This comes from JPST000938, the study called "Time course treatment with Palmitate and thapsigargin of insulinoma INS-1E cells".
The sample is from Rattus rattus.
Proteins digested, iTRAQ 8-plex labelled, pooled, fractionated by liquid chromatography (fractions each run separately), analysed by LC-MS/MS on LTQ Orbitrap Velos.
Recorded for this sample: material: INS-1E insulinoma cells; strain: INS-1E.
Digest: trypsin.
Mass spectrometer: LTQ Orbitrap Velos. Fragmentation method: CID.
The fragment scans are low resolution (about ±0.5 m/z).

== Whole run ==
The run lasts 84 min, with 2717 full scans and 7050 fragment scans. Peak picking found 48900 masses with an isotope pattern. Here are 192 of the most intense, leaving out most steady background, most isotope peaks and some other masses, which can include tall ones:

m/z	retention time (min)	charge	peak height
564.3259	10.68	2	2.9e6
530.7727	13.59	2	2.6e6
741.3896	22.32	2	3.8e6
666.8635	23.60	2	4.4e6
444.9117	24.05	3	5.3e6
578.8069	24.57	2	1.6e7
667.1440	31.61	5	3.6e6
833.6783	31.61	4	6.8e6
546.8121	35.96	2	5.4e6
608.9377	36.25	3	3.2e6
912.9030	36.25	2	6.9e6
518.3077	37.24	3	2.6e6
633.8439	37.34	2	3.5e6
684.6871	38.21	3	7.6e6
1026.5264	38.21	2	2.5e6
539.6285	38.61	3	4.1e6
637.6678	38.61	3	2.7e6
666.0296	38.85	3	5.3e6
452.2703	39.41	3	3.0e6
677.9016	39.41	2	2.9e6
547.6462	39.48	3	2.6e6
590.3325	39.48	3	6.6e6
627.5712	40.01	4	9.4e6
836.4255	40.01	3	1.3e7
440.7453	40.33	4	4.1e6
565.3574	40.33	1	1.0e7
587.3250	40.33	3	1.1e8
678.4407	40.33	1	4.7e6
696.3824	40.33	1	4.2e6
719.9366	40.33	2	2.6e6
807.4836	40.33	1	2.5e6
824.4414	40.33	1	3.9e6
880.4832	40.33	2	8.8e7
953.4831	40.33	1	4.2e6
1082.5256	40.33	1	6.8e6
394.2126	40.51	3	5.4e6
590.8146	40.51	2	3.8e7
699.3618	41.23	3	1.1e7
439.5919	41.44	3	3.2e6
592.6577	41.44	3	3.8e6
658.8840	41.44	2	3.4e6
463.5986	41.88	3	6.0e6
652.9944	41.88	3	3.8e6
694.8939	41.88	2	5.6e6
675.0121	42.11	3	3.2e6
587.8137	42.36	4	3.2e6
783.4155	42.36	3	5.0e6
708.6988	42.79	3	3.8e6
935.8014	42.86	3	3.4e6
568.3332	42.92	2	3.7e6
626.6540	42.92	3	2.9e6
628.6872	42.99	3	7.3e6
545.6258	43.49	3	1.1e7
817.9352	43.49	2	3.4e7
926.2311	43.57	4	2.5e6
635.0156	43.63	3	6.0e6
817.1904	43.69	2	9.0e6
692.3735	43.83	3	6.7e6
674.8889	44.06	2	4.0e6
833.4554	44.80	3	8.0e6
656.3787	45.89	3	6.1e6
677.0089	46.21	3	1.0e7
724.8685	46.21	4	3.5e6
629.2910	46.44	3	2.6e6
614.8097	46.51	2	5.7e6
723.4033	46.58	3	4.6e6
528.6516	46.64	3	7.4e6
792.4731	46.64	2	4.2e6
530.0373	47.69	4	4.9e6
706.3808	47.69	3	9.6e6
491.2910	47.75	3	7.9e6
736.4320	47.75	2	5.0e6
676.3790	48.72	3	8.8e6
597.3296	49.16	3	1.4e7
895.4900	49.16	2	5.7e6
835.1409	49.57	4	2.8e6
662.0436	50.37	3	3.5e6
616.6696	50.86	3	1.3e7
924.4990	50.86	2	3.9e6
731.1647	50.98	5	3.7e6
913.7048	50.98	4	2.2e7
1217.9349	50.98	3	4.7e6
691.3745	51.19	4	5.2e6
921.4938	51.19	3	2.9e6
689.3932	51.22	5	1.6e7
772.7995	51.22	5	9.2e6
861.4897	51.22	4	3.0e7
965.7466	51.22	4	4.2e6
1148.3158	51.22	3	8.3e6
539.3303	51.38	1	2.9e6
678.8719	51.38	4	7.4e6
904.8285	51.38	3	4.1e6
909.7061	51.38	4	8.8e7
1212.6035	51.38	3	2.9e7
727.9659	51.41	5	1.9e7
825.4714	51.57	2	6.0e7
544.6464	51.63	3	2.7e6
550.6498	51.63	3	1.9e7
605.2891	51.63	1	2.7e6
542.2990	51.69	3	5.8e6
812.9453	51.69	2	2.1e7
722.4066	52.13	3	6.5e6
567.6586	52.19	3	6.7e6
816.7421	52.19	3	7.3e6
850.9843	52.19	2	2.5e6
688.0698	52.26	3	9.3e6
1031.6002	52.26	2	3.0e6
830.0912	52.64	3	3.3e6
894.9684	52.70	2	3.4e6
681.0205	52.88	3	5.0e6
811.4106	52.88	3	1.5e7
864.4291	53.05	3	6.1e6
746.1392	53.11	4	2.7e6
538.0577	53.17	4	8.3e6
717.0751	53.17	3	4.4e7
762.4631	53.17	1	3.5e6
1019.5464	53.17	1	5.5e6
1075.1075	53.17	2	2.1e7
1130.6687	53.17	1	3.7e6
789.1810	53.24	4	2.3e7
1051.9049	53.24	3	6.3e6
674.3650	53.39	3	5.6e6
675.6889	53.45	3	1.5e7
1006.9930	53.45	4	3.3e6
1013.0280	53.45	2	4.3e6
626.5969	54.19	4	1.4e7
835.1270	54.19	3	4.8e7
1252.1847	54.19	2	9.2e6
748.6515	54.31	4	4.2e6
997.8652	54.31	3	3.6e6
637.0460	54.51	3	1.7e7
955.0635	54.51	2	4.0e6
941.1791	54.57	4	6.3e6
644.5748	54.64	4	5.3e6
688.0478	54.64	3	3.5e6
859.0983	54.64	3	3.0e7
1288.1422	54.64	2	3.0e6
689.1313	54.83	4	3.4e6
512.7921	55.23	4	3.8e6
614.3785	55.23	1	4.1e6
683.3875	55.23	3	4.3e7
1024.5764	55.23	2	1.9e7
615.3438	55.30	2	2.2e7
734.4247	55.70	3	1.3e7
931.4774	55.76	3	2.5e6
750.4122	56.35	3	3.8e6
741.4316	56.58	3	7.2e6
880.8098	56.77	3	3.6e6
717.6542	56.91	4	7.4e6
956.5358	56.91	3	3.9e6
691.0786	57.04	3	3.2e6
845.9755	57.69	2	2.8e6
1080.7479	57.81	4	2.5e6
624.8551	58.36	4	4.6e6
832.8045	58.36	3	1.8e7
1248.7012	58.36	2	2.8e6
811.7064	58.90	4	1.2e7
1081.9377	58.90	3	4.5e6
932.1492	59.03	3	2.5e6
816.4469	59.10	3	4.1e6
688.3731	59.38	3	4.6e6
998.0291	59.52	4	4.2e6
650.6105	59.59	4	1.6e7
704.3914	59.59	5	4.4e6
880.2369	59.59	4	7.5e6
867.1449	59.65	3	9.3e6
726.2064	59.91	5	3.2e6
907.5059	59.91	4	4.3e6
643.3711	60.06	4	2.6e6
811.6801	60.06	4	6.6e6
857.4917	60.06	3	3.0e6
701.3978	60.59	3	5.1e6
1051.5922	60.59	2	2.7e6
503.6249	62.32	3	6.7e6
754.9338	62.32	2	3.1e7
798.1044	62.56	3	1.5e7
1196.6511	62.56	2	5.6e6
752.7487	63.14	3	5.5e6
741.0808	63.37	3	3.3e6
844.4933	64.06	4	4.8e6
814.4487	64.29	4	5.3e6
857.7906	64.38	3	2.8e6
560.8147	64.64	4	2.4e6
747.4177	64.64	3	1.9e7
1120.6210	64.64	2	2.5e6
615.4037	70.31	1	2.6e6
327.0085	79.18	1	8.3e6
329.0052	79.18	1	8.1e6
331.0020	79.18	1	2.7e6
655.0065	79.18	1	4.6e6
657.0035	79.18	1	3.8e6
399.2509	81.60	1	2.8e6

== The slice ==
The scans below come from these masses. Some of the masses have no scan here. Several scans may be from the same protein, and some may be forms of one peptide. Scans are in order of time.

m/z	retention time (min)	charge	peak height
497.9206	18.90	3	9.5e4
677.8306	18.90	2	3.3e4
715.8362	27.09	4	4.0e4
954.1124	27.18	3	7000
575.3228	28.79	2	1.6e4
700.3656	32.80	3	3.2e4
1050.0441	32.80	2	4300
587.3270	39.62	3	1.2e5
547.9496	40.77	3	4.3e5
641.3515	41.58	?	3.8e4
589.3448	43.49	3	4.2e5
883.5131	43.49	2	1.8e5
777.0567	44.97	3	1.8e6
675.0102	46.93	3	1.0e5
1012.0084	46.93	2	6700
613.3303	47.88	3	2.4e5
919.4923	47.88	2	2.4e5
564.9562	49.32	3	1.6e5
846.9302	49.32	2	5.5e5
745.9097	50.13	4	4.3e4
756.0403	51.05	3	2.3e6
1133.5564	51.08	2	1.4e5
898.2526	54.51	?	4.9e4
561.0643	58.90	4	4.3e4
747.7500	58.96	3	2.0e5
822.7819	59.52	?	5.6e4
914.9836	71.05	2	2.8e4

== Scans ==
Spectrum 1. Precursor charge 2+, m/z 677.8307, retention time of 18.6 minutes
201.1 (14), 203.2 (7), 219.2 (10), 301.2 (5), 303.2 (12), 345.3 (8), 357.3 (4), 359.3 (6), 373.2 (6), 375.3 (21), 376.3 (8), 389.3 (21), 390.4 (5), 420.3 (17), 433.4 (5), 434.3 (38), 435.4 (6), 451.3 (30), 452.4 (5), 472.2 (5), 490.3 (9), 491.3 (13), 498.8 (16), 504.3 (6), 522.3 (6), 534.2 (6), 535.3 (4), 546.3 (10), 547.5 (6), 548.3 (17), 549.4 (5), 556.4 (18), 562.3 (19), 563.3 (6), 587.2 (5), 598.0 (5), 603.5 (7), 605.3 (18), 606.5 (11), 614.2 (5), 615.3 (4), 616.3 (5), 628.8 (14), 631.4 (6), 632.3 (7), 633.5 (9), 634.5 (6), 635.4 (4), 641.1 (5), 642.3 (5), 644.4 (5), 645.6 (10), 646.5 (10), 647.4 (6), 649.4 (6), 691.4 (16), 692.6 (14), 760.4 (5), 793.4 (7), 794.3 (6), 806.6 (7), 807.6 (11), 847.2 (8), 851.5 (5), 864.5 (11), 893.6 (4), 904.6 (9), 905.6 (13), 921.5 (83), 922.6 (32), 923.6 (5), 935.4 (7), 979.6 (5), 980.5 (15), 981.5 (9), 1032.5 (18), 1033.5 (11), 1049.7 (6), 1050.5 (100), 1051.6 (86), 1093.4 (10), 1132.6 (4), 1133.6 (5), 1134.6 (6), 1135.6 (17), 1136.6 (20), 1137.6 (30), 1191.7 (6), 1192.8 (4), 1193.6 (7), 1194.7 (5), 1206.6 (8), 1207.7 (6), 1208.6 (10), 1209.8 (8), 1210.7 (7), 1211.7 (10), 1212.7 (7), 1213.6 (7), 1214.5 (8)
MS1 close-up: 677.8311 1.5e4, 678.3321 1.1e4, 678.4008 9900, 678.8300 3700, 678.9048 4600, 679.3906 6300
First choice: [iTRAQ8plex]-EGAEC[Carbamidomethyl]ELSR
Certainty: very strong, 99%
From: Stromal interaction molecule 2 (Stim2, A0A8I6A6S4, Rattus norvegicus)
Identified fragments: y3-H2O (357.3); y3 (375.3); b1 (434.3); b1 isotope (435.4); b2 (491.3); y4 (504.3); b3 (562.3); b3 isotope (563.3); b4 (691.4); y6 (793.4); b5 (851.5); y7 (864.5); y8 (921.5); y8 isotope (922.6); b6 (980.5); b6 isotope (981.5)

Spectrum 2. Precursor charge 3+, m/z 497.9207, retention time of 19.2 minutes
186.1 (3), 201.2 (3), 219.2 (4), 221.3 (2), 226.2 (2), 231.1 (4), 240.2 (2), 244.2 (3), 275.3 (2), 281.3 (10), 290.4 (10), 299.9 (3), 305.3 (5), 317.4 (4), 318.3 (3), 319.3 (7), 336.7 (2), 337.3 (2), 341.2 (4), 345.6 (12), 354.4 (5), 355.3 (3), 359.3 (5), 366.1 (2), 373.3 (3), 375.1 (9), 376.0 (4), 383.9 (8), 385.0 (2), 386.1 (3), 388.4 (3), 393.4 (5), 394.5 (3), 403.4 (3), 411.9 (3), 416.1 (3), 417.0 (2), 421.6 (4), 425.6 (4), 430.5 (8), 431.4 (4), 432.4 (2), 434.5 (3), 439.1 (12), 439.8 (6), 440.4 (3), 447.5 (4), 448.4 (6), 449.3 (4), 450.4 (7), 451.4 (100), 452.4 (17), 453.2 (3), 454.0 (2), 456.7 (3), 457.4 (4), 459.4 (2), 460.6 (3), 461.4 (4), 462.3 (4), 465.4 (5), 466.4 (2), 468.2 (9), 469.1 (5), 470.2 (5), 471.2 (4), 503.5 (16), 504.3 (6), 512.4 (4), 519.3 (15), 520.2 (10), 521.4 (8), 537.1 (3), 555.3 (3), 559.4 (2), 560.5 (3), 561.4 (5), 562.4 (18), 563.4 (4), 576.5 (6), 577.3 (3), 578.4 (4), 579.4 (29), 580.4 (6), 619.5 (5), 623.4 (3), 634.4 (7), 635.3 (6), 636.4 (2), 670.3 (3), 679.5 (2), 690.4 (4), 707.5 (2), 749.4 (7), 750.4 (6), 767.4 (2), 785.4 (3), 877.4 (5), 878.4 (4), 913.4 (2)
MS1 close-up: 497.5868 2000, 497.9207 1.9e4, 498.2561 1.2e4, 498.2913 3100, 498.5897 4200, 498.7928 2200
First choice: no reliable match

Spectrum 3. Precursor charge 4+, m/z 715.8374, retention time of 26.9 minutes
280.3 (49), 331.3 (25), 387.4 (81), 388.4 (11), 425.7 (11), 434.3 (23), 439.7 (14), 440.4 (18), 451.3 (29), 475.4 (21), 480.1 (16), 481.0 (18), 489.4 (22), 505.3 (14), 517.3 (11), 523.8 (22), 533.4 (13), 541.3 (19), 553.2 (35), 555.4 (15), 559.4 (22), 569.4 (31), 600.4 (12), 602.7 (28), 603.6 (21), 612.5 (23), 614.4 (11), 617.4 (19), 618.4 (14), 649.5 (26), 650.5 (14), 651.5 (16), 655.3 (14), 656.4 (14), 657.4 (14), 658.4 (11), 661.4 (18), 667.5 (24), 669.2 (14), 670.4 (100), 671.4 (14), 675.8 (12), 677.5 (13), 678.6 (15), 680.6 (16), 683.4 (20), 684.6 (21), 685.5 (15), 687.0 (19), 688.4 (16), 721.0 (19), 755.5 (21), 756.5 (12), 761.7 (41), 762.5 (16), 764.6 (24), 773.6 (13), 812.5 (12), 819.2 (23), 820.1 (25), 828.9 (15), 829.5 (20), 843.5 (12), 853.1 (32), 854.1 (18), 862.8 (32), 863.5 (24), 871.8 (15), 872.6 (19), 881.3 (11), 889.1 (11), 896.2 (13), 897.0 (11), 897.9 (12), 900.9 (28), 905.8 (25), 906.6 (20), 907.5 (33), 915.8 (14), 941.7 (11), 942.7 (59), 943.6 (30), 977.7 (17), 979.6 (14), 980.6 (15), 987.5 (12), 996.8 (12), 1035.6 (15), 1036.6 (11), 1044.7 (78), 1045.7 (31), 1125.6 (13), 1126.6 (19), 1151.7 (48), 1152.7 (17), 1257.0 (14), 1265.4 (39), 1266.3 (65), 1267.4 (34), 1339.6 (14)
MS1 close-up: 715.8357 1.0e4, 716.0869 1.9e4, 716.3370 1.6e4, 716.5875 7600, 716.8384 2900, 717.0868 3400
First choice: [iTRAQ8plex]-SRENSVC[Carbamidomethyl]SDTSESSAADVDIDRR
Certainty: very strong, 99%
From: URI1, prefoldin-like chaperone (Uri1, A0ABK0M3M5, Rattus norvegicus)
Identified fragments: y4^2 (280.3); y2 (331.3); b6^2 (489.4); y4-H2O (541.3); y4 (559.4); b7^2 (569.4); y11^2 (602.7); a3 (649.5); y12^2 (667.5); b9^2 (670.4); b3 (677.5); b10^2 (721.0); b11-H2O^2 or y6-H2O (755.5); y14^2 (761.7); b11^2 (764.6); y6 (773.6); y15^2 (819.2); b12^2 (828.9); y16^2 (862.8); b13^2 (872.6); y17^2 (942.7); y19^2 or b17-H2O^2 (1035.6); b17^2 (1044.7); b19^2 (1151.7); b21^2 (1265.4); b9 (1339.6)

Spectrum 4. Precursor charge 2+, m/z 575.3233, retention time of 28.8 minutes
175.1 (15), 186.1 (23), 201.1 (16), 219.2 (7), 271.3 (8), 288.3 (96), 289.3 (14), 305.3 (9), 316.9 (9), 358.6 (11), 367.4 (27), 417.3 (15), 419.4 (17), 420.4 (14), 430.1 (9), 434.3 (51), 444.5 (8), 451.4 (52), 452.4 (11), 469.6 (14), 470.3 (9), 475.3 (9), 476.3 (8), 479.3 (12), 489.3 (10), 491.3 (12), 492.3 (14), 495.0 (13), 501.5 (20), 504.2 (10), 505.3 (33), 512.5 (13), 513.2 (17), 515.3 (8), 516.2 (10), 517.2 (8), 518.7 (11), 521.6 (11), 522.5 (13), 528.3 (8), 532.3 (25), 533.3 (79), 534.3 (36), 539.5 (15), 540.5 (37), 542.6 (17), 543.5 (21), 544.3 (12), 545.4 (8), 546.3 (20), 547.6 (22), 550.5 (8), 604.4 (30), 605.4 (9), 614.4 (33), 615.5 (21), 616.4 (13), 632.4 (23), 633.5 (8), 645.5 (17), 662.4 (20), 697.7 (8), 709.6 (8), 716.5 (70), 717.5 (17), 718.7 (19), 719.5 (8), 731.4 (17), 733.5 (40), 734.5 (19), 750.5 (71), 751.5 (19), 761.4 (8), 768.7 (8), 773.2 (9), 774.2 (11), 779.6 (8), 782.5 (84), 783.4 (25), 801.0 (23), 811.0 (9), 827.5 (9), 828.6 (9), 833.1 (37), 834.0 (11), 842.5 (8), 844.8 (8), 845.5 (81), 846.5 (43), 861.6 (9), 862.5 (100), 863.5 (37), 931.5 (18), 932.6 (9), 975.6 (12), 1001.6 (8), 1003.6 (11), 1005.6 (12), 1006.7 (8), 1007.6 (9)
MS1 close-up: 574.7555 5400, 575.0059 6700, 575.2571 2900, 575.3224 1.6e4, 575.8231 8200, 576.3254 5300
First choice: [iTRAQ8plex]-EAVEEIR
Certainty: strong, 95%
From: Phospholipid-transporting ATPase (Atp9a, A0A8I6GI47, Rattus norvegicus)
Identified fragments: y1 (175.1); y2-NH3 (271.3); y2 (288.3); y3 (417.3); b1 (434.3); b2 (505.3); y4 (546.3); b3 (604.4); b3 isotope (605.4); y5 (645.5); y6 (716.5); y6 isotope (717.5); b4 (733.5); b4 isotope (734.5); b5 (862.5); b5 isotope (863.5); b6 (975.6)

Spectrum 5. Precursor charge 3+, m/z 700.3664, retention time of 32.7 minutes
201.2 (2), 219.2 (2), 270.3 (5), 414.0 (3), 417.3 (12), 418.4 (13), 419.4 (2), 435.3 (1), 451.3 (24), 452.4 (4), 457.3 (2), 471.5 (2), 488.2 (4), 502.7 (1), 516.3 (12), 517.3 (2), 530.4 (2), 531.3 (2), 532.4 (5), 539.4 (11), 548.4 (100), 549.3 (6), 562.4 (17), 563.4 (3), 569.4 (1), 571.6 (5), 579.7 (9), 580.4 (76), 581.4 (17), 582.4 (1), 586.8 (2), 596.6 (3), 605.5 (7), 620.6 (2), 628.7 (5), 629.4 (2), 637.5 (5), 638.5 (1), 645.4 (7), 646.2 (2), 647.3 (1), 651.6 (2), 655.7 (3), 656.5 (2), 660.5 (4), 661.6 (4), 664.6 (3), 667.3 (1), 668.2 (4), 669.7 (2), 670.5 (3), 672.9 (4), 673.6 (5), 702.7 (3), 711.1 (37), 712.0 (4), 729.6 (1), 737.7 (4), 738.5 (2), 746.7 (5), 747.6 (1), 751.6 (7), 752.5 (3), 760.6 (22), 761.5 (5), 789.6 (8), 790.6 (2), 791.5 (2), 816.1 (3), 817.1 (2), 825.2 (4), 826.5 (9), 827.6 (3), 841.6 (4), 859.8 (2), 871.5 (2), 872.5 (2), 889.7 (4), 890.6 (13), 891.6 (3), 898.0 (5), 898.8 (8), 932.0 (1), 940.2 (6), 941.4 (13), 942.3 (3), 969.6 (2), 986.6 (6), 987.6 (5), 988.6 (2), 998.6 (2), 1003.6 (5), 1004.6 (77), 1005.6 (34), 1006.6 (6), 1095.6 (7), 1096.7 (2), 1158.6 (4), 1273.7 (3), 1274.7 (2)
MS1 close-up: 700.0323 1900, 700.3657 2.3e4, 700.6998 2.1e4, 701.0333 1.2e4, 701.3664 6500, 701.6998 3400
First choice: [iTRAQ8plex]-INQETNPGDM[Oxidation]VEK[iTRAQ8plex]
Certainty: very strong, 99%
From: DENN domain containing 4A (Dennd4a, D4A518, Rattus norvegicus)
Identified fragments: b1 (418.4); b1 isotope (419.4); y1 (451.3); y1 isotope (452.4); b2 (532.4); y7-H2O^2 (539.4); y7^2 (548.4); y2-H2O (562.4); b8^2 (579.7); y2 (580.4); y2 isotope (581.4); y8^2 (605.5); b3 (660.5); b10^2 (711.1); b11^2 (760.6); b4 (789.6); b4 isotope (790.6); y4 (826.5); y4 isotope (827.6); y12^2 (841.6); b5-H2O (872.5); b5 (890.6); b5 isotope (891.6); y5 (941.4); y5 isotope (942.3); b6-H2O (986.6); y6 (998.6); b6 (1004.6); b6 isotope (1005.6); y7 (1095.6); y7 isotope (1096.7); b8 (1158.6); b9 (1273.7); b9 isotope (1274.7)

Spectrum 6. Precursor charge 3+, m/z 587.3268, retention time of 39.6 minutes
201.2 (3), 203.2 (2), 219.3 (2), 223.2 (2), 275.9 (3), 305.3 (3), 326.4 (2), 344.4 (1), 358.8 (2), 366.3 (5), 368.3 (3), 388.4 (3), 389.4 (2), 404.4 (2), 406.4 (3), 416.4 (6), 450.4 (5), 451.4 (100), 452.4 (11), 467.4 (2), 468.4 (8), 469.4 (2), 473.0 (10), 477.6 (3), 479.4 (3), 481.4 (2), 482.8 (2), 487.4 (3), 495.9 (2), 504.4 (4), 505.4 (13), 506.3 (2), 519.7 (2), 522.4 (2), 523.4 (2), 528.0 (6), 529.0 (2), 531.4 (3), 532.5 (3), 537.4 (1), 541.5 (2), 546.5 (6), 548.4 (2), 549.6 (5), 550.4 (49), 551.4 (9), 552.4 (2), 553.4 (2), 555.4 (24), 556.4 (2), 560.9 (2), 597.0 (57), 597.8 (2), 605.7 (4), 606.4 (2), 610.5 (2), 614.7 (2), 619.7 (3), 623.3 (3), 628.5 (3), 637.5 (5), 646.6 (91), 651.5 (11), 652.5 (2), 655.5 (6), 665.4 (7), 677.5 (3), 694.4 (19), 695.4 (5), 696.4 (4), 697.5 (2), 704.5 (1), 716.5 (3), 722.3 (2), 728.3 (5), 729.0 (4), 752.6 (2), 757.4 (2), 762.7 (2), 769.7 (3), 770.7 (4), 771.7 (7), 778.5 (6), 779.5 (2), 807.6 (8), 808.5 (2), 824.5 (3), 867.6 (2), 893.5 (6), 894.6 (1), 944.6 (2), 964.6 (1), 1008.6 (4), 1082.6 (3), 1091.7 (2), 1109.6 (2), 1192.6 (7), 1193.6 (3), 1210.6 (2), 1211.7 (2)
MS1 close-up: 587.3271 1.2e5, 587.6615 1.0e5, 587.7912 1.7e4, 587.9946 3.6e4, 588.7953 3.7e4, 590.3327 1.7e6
First choice: [iTRAQ8plex]-TVC[Carbamidomethyl]LDDTTVK[iTRAQ8plex]
Certainty: very strong, 99%
From: small monomeric GTPase (Rab5c, F7ERX6, Rattus norvegicus)
Identified fragments: b1 (406.4); y1 (451.4); y1 isotope (452.4); b2-H2O (487.4); b2 (505.4); b2 isotope (506.3); y2 (550.4); y2 isotope (551.4); b7^2 (555.4); b8-H2O^2 (597.0); y8^2 (628.5); b9-H2O^2 (646.6); y3 (651.5); y3 isotope (652.5); b9^2 (655.5); b3 (665.4); y4 (752.6); b4 (778.5); b4 isotope (779.5); y5 (867.6); b5 (893.5); b5 isotope (894.6); b6 (1008.6); b7 (1109.6); b8-H2O (1192.6); b8-H2O isotope (1193.6); b8 (1210.6); b8 isotope (1211.7)

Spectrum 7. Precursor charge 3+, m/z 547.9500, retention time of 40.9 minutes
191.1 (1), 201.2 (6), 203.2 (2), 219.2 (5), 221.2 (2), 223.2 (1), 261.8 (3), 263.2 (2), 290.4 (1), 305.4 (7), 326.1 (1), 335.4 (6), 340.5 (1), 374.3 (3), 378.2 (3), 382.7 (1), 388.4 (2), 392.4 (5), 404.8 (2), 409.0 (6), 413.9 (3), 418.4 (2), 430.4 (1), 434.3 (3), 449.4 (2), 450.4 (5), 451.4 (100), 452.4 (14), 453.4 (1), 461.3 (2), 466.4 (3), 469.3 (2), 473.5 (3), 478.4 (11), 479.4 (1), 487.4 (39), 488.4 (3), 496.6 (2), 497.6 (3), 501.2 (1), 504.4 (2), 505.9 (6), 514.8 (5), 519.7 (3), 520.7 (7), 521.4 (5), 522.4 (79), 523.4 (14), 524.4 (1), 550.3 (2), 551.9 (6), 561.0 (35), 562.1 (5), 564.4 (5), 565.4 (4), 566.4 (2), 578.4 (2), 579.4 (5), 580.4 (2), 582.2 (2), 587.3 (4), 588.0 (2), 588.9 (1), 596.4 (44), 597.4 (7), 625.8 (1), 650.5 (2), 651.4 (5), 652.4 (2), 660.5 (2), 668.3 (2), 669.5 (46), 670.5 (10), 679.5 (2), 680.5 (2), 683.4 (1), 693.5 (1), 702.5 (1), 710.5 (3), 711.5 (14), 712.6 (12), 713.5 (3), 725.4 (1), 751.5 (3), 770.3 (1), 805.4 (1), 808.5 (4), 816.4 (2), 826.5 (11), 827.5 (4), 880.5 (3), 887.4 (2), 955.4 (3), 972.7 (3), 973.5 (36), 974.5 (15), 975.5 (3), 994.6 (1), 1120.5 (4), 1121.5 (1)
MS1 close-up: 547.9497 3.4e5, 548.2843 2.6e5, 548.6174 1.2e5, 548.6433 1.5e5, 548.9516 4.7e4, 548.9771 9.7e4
First choice: [iTRAQ8plex]-SGFDDM[Oxidation]FAK[iTRAQ8plex]
Certainty: very strong, 99%
From: E3 SUMO-protein ligase RanBP2 (Ranbp2, A0A8I5YC36, Rattus norvegicus)
Identified fragments: b1 (392.4); y4^2 (409.0); b5^2 (413.9); b2 (449.4); y1 (451.4); y1 isotope (452.4); y5^2 (466.4); b6-H2O^2 (478.4); b6^2 (487.4); y2-H2O (504.4); y2 (522.4); y2 isotope (523.4); b7^2 (561.0); b3 or b8^2 (596.4); y3 (669.5); y3 isotope (670.5); b4 (711.5); b5-H2O (808.5); b5 (826.5); b5 isotope (827.5); b6 (973.5); b6 isotope (974.5); b7 (1120.5); b7 isotope (1121.5)

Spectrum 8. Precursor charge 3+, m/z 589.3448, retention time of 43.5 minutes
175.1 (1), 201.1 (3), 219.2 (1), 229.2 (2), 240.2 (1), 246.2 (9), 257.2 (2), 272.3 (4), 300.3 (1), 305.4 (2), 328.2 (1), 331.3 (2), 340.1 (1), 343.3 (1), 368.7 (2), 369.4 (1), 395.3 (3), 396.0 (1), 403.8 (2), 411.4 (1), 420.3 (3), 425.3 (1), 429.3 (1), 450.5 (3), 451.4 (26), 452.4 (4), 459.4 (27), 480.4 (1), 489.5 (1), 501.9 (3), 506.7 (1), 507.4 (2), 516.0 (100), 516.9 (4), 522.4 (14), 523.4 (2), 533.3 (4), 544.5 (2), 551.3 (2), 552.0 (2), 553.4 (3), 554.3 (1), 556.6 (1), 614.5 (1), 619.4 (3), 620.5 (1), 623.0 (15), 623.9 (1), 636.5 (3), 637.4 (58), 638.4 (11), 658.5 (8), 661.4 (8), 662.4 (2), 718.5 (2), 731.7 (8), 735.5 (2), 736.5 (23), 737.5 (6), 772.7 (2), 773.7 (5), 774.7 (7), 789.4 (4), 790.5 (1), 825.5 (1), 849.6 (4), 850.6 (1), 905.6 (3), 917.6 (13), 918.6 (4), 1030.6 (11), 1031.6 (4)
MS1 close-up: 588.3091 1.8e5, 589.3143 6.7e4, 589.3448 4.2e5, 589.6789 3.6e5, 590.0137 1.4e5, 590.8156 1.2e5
First choice: [iTRAQ8plex]-DLQQQLVDAK[iTRAQ8plex]
Certainty: very strong, 99%
From: Taxilin alpha (Txlna, B2GV14, Rattus norvegicus)
Identified fragments: y4^2 (368.7); b1 (420.3); y1 (451.4); y1 isotope (452.4); b5^2 (459.4); b6^2 (516.0); y2 (522.4); y2 isotope (523.4); b2 (533.3); y7^2 (553.4); y3-H2O (619.4); y3-H2O isotope (620.5); b8^2 (623.0); y3 (637.4); y3 isotope (638.4); b9^2 (658.5); b3 (661.4); b3 isotope (662.4); y4-H2O (718.5); y4 (736.5); y4 isotope (737.5); b4 (789.4); b4 isotope (790.5); y5 (849.6); y5 isotope (850.6); b5 (917.6); b5 isotope (918.6); b6 (1030.6); b6 isotope (1031.6)

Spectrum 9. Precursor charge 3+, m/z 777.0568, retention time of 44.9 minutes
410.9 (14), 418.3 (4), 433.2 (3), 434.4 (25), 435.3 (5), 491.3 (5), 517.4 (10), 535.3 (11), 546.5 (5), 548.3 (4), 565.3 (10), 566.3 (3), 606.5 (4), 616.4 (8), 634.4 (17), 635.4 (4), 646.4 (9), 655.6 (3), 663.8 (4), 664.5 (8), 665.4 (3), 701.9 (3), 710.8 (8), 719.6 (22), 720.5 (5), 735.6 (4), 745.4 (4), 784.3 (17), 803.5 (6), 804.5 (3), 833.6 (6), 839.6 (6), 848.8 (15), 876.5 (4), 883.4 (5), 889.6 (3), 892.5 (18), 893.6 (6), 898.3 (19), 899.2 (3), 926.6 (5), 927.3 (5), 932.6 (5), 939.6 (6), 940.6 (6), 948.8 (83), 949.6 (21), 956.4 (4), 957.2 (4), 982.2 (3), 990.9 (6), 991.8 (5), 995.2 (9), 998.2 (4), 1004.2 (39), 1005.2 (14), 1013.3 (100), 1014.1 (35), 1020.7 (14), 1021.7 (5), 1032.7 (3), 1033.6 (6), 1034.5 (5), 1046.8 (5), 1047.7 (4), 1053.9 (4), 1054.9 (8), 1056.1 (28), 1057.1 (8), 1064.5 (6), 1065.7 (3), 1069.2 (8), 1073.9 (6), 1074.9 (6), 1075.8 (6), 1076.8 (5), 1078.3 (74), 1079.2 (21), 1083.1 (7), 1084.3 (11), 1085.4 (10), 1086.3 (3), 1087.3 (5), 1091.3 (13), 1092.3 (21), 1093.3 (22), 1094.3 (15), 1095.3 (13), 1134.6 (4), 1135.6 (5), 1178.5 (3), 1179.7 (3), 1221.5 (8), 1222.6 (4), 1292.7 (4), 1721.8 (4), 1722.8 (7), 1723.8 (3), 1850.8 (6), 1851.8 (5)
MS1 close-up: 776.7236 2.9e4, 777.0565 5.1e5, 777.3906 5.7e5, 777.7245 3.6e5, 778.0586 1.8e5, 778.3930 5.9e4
First choice: [iTRAQ8plex]-ETVEEQASTTERVFQDR
Certainty: very strong, 99%
From: Cullin-4B (Cul4b, A6JMK5, Rattus norvegicus)
Identified fragments: y6^2 (410.9); y3 (418.3); b1 (434.4); b1 isotope (435.3); b2 (535.3); y4-NH3 (548.3); y4 (565.3); y4 isotope (566.3); a3 (606.5); b3-H2O (616.4); b3 (634.4); b3 isotope (635.4); y5-H2O or y11-H2O^2 (646.4); y11^2 (655.6); y5 (664.5); y5 isotope (665.4); y12^2 (719.6); b4-H2O (745.4); y13^2 (784.3); y6-NH3 (803.5); y6-NH3 isotope (804.5); b12^2 (833.6); y14^2 (848.8); b5 (892.5); b5 isotope (893.6); y15^2 (898.3); y7-NH3 (932.6); y16^2 (948.8); b6 or b15^2 (1020.7); b16-H2O^2 (1069.2); b16^2 (1078.3); b8 (1178.5); b8 isotope (1179.7)

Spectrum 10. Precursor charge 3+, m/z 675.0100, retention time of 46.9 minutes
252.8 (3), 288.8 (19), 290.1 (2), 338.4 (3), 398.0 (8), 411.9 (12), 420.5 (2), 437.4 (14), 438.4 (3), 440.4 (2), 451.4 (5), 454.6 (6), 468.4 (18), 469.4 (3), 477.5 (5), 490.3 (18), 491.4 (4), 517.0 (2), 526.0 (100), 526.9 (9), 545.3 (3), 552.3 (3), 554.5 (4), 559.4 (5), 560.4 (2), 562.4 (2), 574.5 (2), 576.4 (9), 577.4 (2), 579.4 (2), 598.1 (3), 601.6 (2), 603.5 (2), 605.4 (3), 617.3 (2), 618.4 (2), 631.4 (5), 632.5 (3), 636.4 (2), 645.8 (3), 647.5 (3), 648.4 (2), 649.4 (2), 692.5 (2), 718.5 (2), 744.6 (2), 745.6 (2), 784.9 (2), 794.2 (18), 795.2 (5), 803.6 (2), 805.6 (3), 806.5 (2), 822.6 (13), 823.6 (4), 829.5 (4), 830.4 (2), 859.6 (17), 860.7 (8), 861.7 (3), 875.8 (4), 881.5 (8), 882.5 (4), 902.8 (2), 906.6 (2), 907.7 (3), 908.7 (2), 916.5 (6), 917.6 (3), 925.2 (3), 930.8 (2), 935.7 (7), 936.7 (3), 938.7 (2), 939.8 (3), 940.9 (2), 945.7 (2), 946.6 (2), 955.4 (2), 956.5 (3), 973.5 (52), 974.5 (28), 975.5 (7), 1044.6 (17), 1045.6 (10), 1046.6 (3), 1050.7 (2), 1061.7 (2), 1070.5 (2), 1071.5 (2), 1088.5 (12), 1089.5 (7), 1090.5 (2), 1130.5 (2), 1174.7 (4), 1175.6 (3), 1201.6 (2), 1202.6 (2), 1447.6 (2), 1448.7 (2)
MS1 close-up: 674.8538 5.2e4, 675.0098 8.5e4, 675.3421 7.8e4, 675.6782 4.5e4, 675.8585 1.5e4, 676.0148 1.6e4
First choice: [iTRAQ8plex]-RDVFLN[Deamidated]GSYNDYVR
Certainty: very strong, 99%
From: YTH domain-containing protein 1 (Ythdc1, Q9QY02, Rattus norvegicus)
Identified fragments: b2^2 (288.8); b4^2 (411.9); y3 (437.4); y3 isotope (438.4); b5^2 (468.4); b6^2 (526.0); y4 (552.3); b7^2 (554.5); b2-NH3 (559.4); b2-NH3 isotope (560.4); b2 (576.4); b2 isotope (577.4); b8^2 (598.1); a3 (647.5); y5-NH3 (649.4); b11^2 (794.2); b4 (822.6); b4 isotope (823.6); y6 (829.5); y6 isotope (830.4); y7 (916.5); b13^2 (925.2); b5 (935.7); b5 isotope (936.7); y8-NH3 (956.5); y8 (973.5); y8 isotope (974.5); b6 (1050.7); y9 (1088.5); y9 isotope (1089.5); y10 (1201.6)

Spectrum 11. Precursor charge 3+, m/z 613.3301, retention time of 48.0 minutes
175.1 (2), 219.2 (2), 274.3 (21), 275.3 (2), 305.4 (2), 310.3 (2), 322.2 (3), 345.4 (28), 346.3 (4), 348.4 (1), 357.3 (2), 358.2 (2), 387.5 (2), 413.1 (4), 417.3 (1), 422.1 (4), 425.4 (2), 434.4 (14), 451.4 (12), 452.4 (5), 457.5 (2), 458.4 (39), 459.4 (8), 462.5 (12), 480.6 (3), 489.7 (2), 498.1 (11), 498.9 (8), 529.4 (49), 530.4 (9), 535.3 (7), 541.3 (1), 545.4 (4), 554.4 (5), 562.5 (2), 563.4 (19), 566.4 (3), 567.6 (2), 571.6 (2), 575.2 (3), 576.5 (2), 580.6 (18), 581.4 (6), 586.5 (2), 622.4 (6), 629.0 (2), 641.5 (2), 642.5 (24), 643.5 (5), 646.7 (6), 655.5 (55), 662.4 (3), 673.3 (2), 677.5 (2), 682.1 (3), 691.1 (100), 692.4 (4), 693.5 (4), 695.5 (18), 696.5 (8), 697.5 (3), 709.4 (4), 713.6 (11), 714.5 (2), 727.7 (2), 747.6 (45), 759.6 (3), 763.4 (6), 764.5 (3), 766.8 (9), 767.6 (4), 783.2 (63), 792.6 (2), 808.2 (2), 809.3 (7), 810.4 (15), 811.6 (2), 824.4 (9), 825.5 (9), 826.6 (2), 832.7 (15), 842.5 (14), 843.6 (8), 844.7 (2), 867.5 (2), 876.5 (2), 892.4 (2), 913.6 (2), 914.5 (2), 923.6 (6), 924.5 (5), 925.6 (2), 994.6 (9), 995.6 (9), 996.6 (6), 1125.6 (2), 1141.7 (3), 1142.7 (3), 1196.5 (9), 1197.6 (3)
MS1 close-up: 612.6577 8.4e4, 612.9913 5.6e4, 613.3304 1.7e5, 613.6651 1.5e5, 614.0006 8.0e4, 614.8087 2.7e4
First choice: [iTRAQ8plex]-ETSSTGEEALALAVR
Certainty: very strong, 99%
From: Nucleolar protein 6 (Nol6, A0A0G2QC27, Rattus norvegicus)
Identified fragments: y1 (175.1); y2 (274.3); y3 (345.4); b1 or b6^2 (434.4); y4 (458.4); y4 isotope (459.4); y5 (529.4); y5 isotope (530.4); b2 (535.3); b8^2 (563.4); b3 (622.4); y6 (642.5); y6 isotope (643.5); b10^2 (655.5); b11^2 (691.1); b4 (709.4); y7 (713.6); y7 isotope (714.5); b12^2 (747.6); b13^2 (783.2); b5 (810.4); y8-NH3 (825.5); y8-NH3 isotope (826.6); b14^2 (832.7); y8 (842.5); y8 isotope (843.6); b6 (867.5); b8 (1125.6); b9 (1196.5); b9 isotope (1197.6)

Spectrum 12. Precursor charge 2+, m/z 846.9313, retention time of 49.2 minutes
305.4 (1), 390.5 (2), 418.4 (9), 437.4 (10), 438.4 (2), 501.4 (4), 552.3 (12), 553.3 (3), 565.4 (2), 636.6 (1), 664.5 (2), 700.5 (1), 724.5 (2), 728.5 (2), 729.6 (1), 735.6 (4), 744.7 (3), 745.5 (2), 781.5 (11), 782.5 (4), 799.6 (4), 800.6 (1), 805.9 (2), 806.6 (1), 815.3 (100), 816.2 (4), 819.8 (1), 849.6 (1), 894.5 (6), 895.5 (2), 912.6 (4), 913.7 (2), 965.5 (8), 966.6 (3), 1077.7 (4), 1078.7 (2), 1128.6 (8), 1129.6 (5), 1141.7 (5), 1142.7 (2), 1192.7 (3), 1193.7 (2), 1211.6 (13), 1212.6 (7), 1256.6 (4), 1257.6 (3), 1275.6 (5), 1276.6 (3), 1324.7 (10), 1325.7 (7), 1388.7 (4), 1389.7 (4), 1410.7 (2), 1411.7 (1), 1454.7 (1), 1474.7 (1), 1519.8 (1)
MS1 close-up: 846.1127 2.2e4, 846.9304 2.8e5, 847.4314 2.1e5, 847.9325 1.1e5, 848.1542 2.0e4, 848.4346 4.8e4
First choice: [iTRAQ8plex]-LM[Oxidation]YAIGGDDYVR
Certainty: very strong, 99%
From: Prenylcysteine oxidase 1 (Pcyox1, Q99ML5, Rattus norvegicus)
Identified fragments: b1 (418.4); y3 (437.4); y3 isotope (438.4); y4 (552.3); y4 isotope (553.3); b2 (565.4); a3 (700.5); b3 (728.5); b3 isotope (729.6); b4-H2O or y7 (781.5); b4 (799.6); b4 isotope (800.6); b5 (912.6); b5 isotope (913.7); y9 (965.5); y9 isotope (966.6); y10 (1128.6); y10 isotope (1129.6); b8 (1141.7); b8 isotope (1142.7); b9 (1256.6); y11 (1275.6); y11 isotope (1276.6)

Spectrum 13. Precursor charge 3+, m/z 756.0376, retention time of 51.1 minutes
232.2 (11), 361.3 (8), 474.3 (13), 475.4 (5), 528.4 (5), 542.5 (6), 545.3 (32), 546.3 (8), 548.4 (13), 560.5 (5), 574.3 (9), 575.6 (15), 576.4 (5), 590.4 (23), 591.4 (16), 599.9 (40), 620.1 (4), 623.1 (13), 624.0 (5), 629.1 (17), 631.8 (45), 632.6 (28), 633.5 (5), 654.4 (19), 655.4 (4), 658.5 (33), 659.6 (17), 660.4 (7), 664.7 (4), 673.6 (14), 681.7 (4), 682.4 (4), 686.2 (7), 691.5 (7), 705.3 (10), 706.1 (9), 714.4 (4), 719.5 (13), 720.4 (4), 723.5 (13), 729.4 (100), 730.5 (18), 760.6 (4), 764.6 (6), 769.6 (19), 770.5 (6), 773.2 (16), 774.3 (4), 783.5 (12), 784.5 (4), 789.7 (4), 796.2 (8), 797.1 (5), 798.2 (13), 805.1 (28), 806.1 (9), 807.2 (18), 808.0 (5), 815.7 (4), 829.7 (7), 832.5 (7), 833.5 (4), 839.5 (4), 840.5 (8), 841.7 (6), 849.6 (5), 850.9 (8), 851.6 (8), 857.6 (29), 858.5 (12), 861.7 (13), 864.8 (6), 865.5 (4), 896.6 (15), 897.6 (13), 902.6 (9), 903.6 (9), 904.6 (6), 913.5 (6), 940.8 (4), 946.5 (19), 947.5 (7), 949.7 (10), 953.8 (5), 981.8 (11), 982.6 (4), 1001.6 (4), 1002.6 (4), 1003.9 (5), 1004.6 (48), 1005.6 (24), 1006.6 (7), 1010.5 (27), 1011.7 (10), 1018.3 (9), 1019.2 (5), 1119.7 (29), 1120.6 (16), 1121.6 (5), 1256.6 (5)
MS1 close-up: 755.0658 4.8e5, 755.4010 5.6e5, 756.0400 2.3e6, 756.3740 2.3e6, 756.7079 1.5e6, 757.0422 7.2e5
First choice: [iTRAQ8plex]-SM[Oxidation]DELNHDFQALALEGR
Certainty: very strong, 99%
From: Pumilio homolog 1 (Pum1, A6ISP6, Rattus norvegicus)
Identified fragments: y2 (232.2); y3 (361.3); y4 (474.3); y4 isotope (475.4); y5-NH3 (528.4); y5 (545.3); y5 isotope (546.3); y10^2 (560.5); b7^2 (574.3); y11^2 (629.1); b8^2 (631.8); b3 (654.4); b3 isotope (655.4); y6 (658.5); y6 isotope (659.6); y12^2 (686.2); b9^2 (705.3); y7 (729.4); y7 isotope (730.5); b10^2 (769.6); b4 (783.5); b4 isotope (784.5); b11^2 (805.1); y14^2 (807.2); y8-NH3 (840.5); y8 (857.6); y8 isotope (858.5); b12^2 (861.7); y9 (1004.6); y9 isotope (1005.6); b6 (1010.5); b6 isotope (1011.7); b15^2 (1018.3); y10 (1119.7); y10 isotope (1120.6); y11 (1256.6)

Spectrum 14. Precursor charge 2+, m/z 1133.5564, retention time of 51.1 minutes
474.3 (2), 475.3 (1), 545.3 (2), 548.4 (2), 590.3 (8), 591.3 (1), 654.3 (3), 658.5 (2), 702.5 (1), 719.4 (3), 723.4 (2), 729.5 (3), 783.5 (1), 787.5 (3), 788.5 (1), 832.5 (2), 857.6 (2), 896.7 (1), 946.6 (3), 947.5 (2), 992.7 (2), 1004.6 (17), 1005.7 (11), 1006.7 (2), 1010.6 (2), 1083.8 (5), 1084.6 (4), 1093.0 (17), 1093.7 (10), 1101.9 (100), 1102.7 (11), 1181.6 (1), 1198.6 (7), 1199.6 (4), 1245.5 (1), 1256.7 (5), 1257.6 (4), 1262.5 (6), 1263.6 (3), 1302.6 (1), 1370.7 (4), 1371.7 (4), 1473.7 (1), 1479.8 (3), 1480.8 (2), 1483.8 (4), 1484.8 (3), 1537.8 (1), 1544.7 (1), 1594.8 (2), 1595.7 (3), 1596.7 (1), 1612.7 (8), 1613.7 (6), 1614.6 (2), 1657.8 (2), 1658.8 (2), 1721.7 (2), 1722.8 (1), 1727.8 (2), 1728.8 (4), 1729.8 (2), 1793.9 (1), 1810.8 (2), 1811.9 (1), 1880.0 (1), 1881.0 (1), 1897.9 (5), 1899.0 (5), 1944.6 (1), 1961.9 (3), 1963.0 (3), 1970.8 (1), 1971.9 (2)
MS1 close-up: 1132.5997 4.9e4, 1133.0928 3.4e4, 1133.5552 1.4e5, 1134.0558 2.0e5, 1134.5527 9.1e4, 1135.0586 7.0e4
Same neutral mass as scan 13, in a different charge state and at about the same time. Shared peaks include scan 13's b3, y4, y5, y6, y7, y9 and y11.
First choice: [iTRAQ8plex]-SM[Oxidation]DELNHDFQALALEGR
Certainty: very strong, 99%
From: Pumilio homolog 1 (Pum1, A6ISP6, Rattus norvegicus)
Identified fragments: y4 (474.3); y5 (545.3); b3 (654.3); y6 (658.5); y7 (729.5); y9 (1004.6); y9 isotope (1005.7); y11 (1256.7); y11 isotope (1257.6); b8 (1262.5); b8 isotope (1263.6); y12 (1370.7); y12 isotope (1371.7); y13 (1483.8); y13 isotope (1484.8); y14-NH3 (1595.7); y14-NH3 isotope (1596.7); y14 (1612.7); y14 isotope (1613.7); y15 (1727.8)

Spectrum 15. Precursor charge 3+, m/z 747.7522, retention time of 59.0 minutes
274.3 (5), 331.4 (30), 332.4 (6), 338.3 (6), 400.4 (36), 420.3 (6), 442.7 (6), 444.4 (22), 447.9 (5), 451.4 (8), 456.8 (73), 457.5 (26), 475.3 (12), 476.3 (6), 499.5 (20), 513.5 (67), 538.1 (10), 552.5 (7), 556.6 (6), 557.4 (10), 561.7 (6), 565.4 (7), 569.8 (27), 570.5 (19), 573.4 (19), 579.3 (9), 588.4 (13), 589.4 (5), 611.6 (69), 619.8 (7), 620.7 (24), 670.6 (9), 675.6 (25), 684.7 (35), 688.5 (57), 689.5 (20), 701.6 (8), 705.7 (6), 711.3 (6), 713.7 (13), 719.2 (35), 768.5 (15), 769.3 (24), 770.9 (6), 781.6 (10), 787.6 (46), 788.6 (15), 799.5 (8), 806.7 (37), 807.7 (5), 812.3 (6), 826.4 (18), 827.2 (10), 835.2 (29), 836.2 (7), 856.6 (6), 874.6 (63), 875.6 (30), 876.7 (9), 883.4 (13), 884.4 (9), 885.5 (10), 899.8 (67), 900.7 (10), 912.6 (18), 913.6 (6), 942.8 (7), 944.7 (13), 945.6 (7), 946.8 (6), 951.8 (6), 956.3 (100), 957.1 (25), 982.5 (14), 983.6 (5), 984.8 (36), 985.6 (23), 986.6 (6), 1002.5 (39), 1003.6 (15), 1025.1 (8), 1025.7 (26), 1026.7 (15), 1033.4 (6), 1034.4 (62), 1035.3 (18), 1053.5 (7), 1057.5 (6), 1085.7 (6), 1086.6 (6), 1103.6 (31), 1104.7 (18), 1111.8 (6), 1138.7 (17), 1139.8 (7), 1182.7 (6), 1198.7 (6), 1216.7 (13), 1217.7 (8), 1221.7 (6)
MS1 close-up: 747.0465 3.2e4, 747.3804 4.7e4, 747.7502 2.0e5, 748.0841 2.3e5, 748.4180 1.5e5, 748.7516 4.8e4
First choice: [iTRAQ8plex]-DHLELILTQSVDEIGVR
Certainty: very strong, 99%
From: Large ribosomal subunit protein bL9m (Mrpl9, Q641X9, Rattus norvegicus)
Identified fragments: y2 (274.3); y3 (331.4); b4^2 (400.4); b1 (420.3); y4 (444.4); b5^2 (456.8); b6^2 (513.5); y10^2 (552.5); b2 (557.4); b7^2 (569.8); y5 (573.4); b8-H2O^2 (611.6); b8^2 (620.7); b3 (670.6); b9-H2O^2 (675.6); b9^2 (684.7); y6 (688.5); y6 isotope (689.5); b10-H2O^2 (719.2); b4-H2O (781.6); y7 (787.6); y7 isotope (788.6); b4 (799.5); b12^2 (835.2); y8-H2O (856.6); y8 (874.6); y8 isotope (875.6); b13^2 (899.8); b5 (912.6); b5 isotope (913.6); b14^2 (956.3); b15^2 (984.8); y9 (1002.5); y9 isotope (1003.6); b6 (1025.7); b6 isotope (1026.7); b16^2 (1034.4); y10-H2O (1085.7); y10 (1103.6); y10 isotope (1104.7); b7 (1138.7); b7 isotope (1139.8); y11 (1216.7); y11 isotope (1217.7)

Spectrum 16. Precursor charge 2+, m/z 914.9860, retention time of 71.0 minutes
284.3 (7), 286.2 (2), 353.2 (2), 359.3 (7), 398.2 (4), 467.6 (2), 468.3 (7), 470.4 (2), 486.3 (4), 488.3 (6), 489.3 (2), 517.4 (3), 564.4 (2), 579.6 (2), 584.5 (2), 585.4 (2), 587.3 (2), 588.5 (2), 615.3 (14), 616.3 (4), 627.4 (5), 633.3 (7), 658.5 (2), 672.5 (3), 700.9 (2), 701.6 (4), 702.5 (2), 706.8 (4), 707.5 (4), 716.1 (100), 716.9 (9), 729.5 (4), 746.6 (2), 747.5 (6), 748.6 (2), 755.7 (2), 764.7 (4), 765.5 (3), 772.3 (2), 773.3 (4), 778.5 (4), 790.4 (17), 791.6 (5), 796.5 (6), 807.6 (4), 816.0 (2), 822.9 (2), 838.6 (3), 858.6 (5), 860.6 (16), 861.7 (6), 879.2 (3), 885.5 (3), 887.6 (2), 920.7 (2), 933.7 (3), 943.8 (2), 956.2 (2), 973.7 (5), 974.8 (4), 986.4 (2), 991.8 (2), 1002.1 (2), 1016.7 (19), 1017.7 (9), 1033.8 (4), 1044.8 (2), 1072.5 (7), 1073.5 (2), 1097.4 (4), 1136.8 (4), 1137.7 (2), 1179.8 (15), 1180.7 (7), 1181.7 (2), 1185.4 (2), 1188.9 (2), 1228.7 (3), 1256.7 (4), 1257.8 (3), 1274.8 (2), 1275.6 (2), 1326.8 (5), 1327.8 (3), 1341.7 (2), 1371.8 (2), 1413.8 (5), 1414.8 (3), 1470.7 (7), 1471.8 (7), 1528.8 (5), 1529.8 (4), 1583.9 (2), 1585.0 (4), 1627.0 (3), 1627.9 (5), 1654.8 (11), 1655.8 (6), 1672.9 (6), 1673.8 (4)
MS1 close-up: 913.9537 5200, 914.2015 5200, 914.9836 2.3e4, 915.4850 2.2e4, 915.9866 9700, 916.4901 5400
First choice: [Acetyl]-AAVDSFYLLYREIAR
Certainty: very strong, 99%
From: Inactive hydroxysteroid dehydrogenase-like protein 1 (Hsdl1, Q4V8B7, Rattus norvegicus)
Identified fragments: b3 (284.3); y3 (359.3); b5-H2O (468.3); y4-H2O (470.4); b5 (486.3); y4 (488.3); y4 isotope (489.3); b6-H2O (615.3); b6-H2O isotope (616.3); y5-NH3 (627.4); b6 (633.3); y11^2 (716.1); b7-H2O (778.5); y6-NH3 (790.4); y6-NH3 isotope (791.6); b7 (796.5); y6 (807.6); y7 (920.7); y8-NH3 (1016.7); y8-NH3 isotope (1017.7); y8 (1033.8); y9-NH3 (1179.8); y9-NH3 isotope (1180.7); y10-NH3 (1326.8); y10-NH3 isotope (1327.8); b11 (1341.7); y11-NH3 (1413.8); y11-NH3 isotope (1414.8); b12 (1470.7); b12 isotope (1471.8); y12-NH3 (1528.8); y12-NH3 isotope (1529.8); b13 (1583.9); y13-NH3 (1627.9); b14 (1654.8); b14 isotope (1655.8)

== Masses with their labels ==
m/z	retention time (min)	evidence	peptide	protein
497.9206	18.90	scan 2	unknown	-
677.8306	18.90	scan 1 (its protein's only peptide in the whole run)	[iTRAQ8plex]-EGAEC[Carbamidomethyl]ELSR	Stim2 (rests on one peptide)
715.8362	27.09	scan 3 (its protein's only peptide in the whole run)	[iTRAQ8plex]-SRENSVC[Carbamidomethyl]SDTSESSAADVDIDRR	Uri1 (rests on one peptide)
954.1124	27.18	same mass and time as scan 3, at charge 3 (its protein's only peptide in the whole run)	[iTRAQ8plex]-SRENSVC[Carbamidomethyl]SDTSESSAADVDIDRR	Uri1 (rests on one peptide)
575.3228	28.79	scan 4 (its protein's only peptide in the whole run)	[iTRAQ8plex]-EAVEEIR	Atp9a (rests on one peptide)
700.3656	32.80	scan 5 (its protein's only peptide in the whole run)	[iTRAQ8plex]-INQETNPGDM[Oxidation]VEK[iTRAQ8plex]	Dennd4a (rests on one peptide)
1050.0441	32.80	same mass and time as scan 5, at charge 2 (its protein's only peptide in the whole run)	[iTRAQ8plex]-INQETNPGDM[Oxidation]VEK[iTRAQ8plex]	Dennd4a (rests on one peptide)
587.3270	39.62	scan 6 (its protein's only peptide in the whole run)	[iTRAQ8plex]-TVC[Carbamidomethyl]LDDTTVK[iTRAQ8plex]	Rab5c (rests on one peptide)
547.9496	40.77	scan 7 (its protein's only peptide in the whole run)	[iTRAQ8plex]-SGFDDM[Oxidation]FAK[iTRAQ8plex]	Ranbp2 (rests on one peptide)
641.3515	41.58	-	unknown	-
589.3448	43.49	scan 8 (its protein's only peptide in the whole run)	[iTRAQ8plex]-DLQQQLVDAK[iTRAQ8plex]	Txlna (rests on one peptide)
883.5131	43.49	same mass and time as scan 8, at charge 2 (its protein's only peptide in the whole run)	[iTRAQ8plex]-DLQQQLVDAK[iTRAQ8plex]	Txlna (rests on one peptide)
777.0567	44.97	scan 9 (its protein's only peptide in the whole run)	[iTRAQ8plex]-ETVEEQASTTERVFQDR	Cul4b (rests on one peptide)
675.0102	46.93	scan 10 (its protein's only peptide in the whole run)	[iTRAQ8plex]-RDVFLN[Deamidated]GSYNDYVR	Ythdc1 (rests on one peptide)
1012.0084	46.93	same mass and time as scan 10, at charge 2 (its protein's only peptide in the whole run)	[iTRAQ8plex]-RDVFLN[Deamidated]GSYNDYVR	Ythdc1 (rests on one peptide)
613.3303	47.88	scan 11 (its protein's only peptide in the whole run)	[iTRAQ8plex]-ETSSTGEEALALAVR	Nol6 (rests on one peptide)
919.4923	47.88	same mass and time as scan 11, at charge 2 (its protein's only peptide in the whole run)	[iTRAQ8plex]-ETSSTGEEALALAVR	Nol6 (rests on one peptide)
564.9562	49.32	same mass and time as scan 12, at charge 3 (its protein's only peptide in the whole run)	[iTRAQ8plex]-LM[Oxidation]YAIGGDDYVR	Pcyox1 (rests on one peptide)
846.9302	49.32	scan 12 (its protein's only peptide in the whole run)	[iTRAQ8plex]-LM[Oxidation]YAIGGDDYVR	Pcyox1 (rests on one peptide)
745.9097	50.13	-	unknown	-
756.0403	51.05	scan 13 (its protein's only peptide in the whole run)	[iTRAQ8plex]-SM[Oxidation]DELNHDFQALALEGR	Pum1 (rests on one peptide)
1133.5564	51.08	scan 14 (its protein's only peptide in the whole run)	[iTRAQ8plex]-SM[Oxidation]DELNHDFQALALEGR	Pum1 (rests on one peptide)
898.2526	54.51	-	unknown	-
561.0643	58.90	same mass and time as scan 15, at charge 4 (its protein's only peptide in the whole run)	[iTRAQ8plex]-DHLELILTQSVDEIGVR	Mrpl9 (rests on one peptide)
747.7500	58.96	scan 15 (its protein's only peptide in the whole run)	[iTRAQ8plex]-DHLELILTQSVDEIGVR	Mrpl9 (rests on one peptide)
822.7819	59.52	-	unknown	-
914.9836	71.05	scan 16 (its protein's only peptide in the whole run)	[Acetyl]-AAVDSFYLLYREIAR	Hsdl1 (rests on one peptide)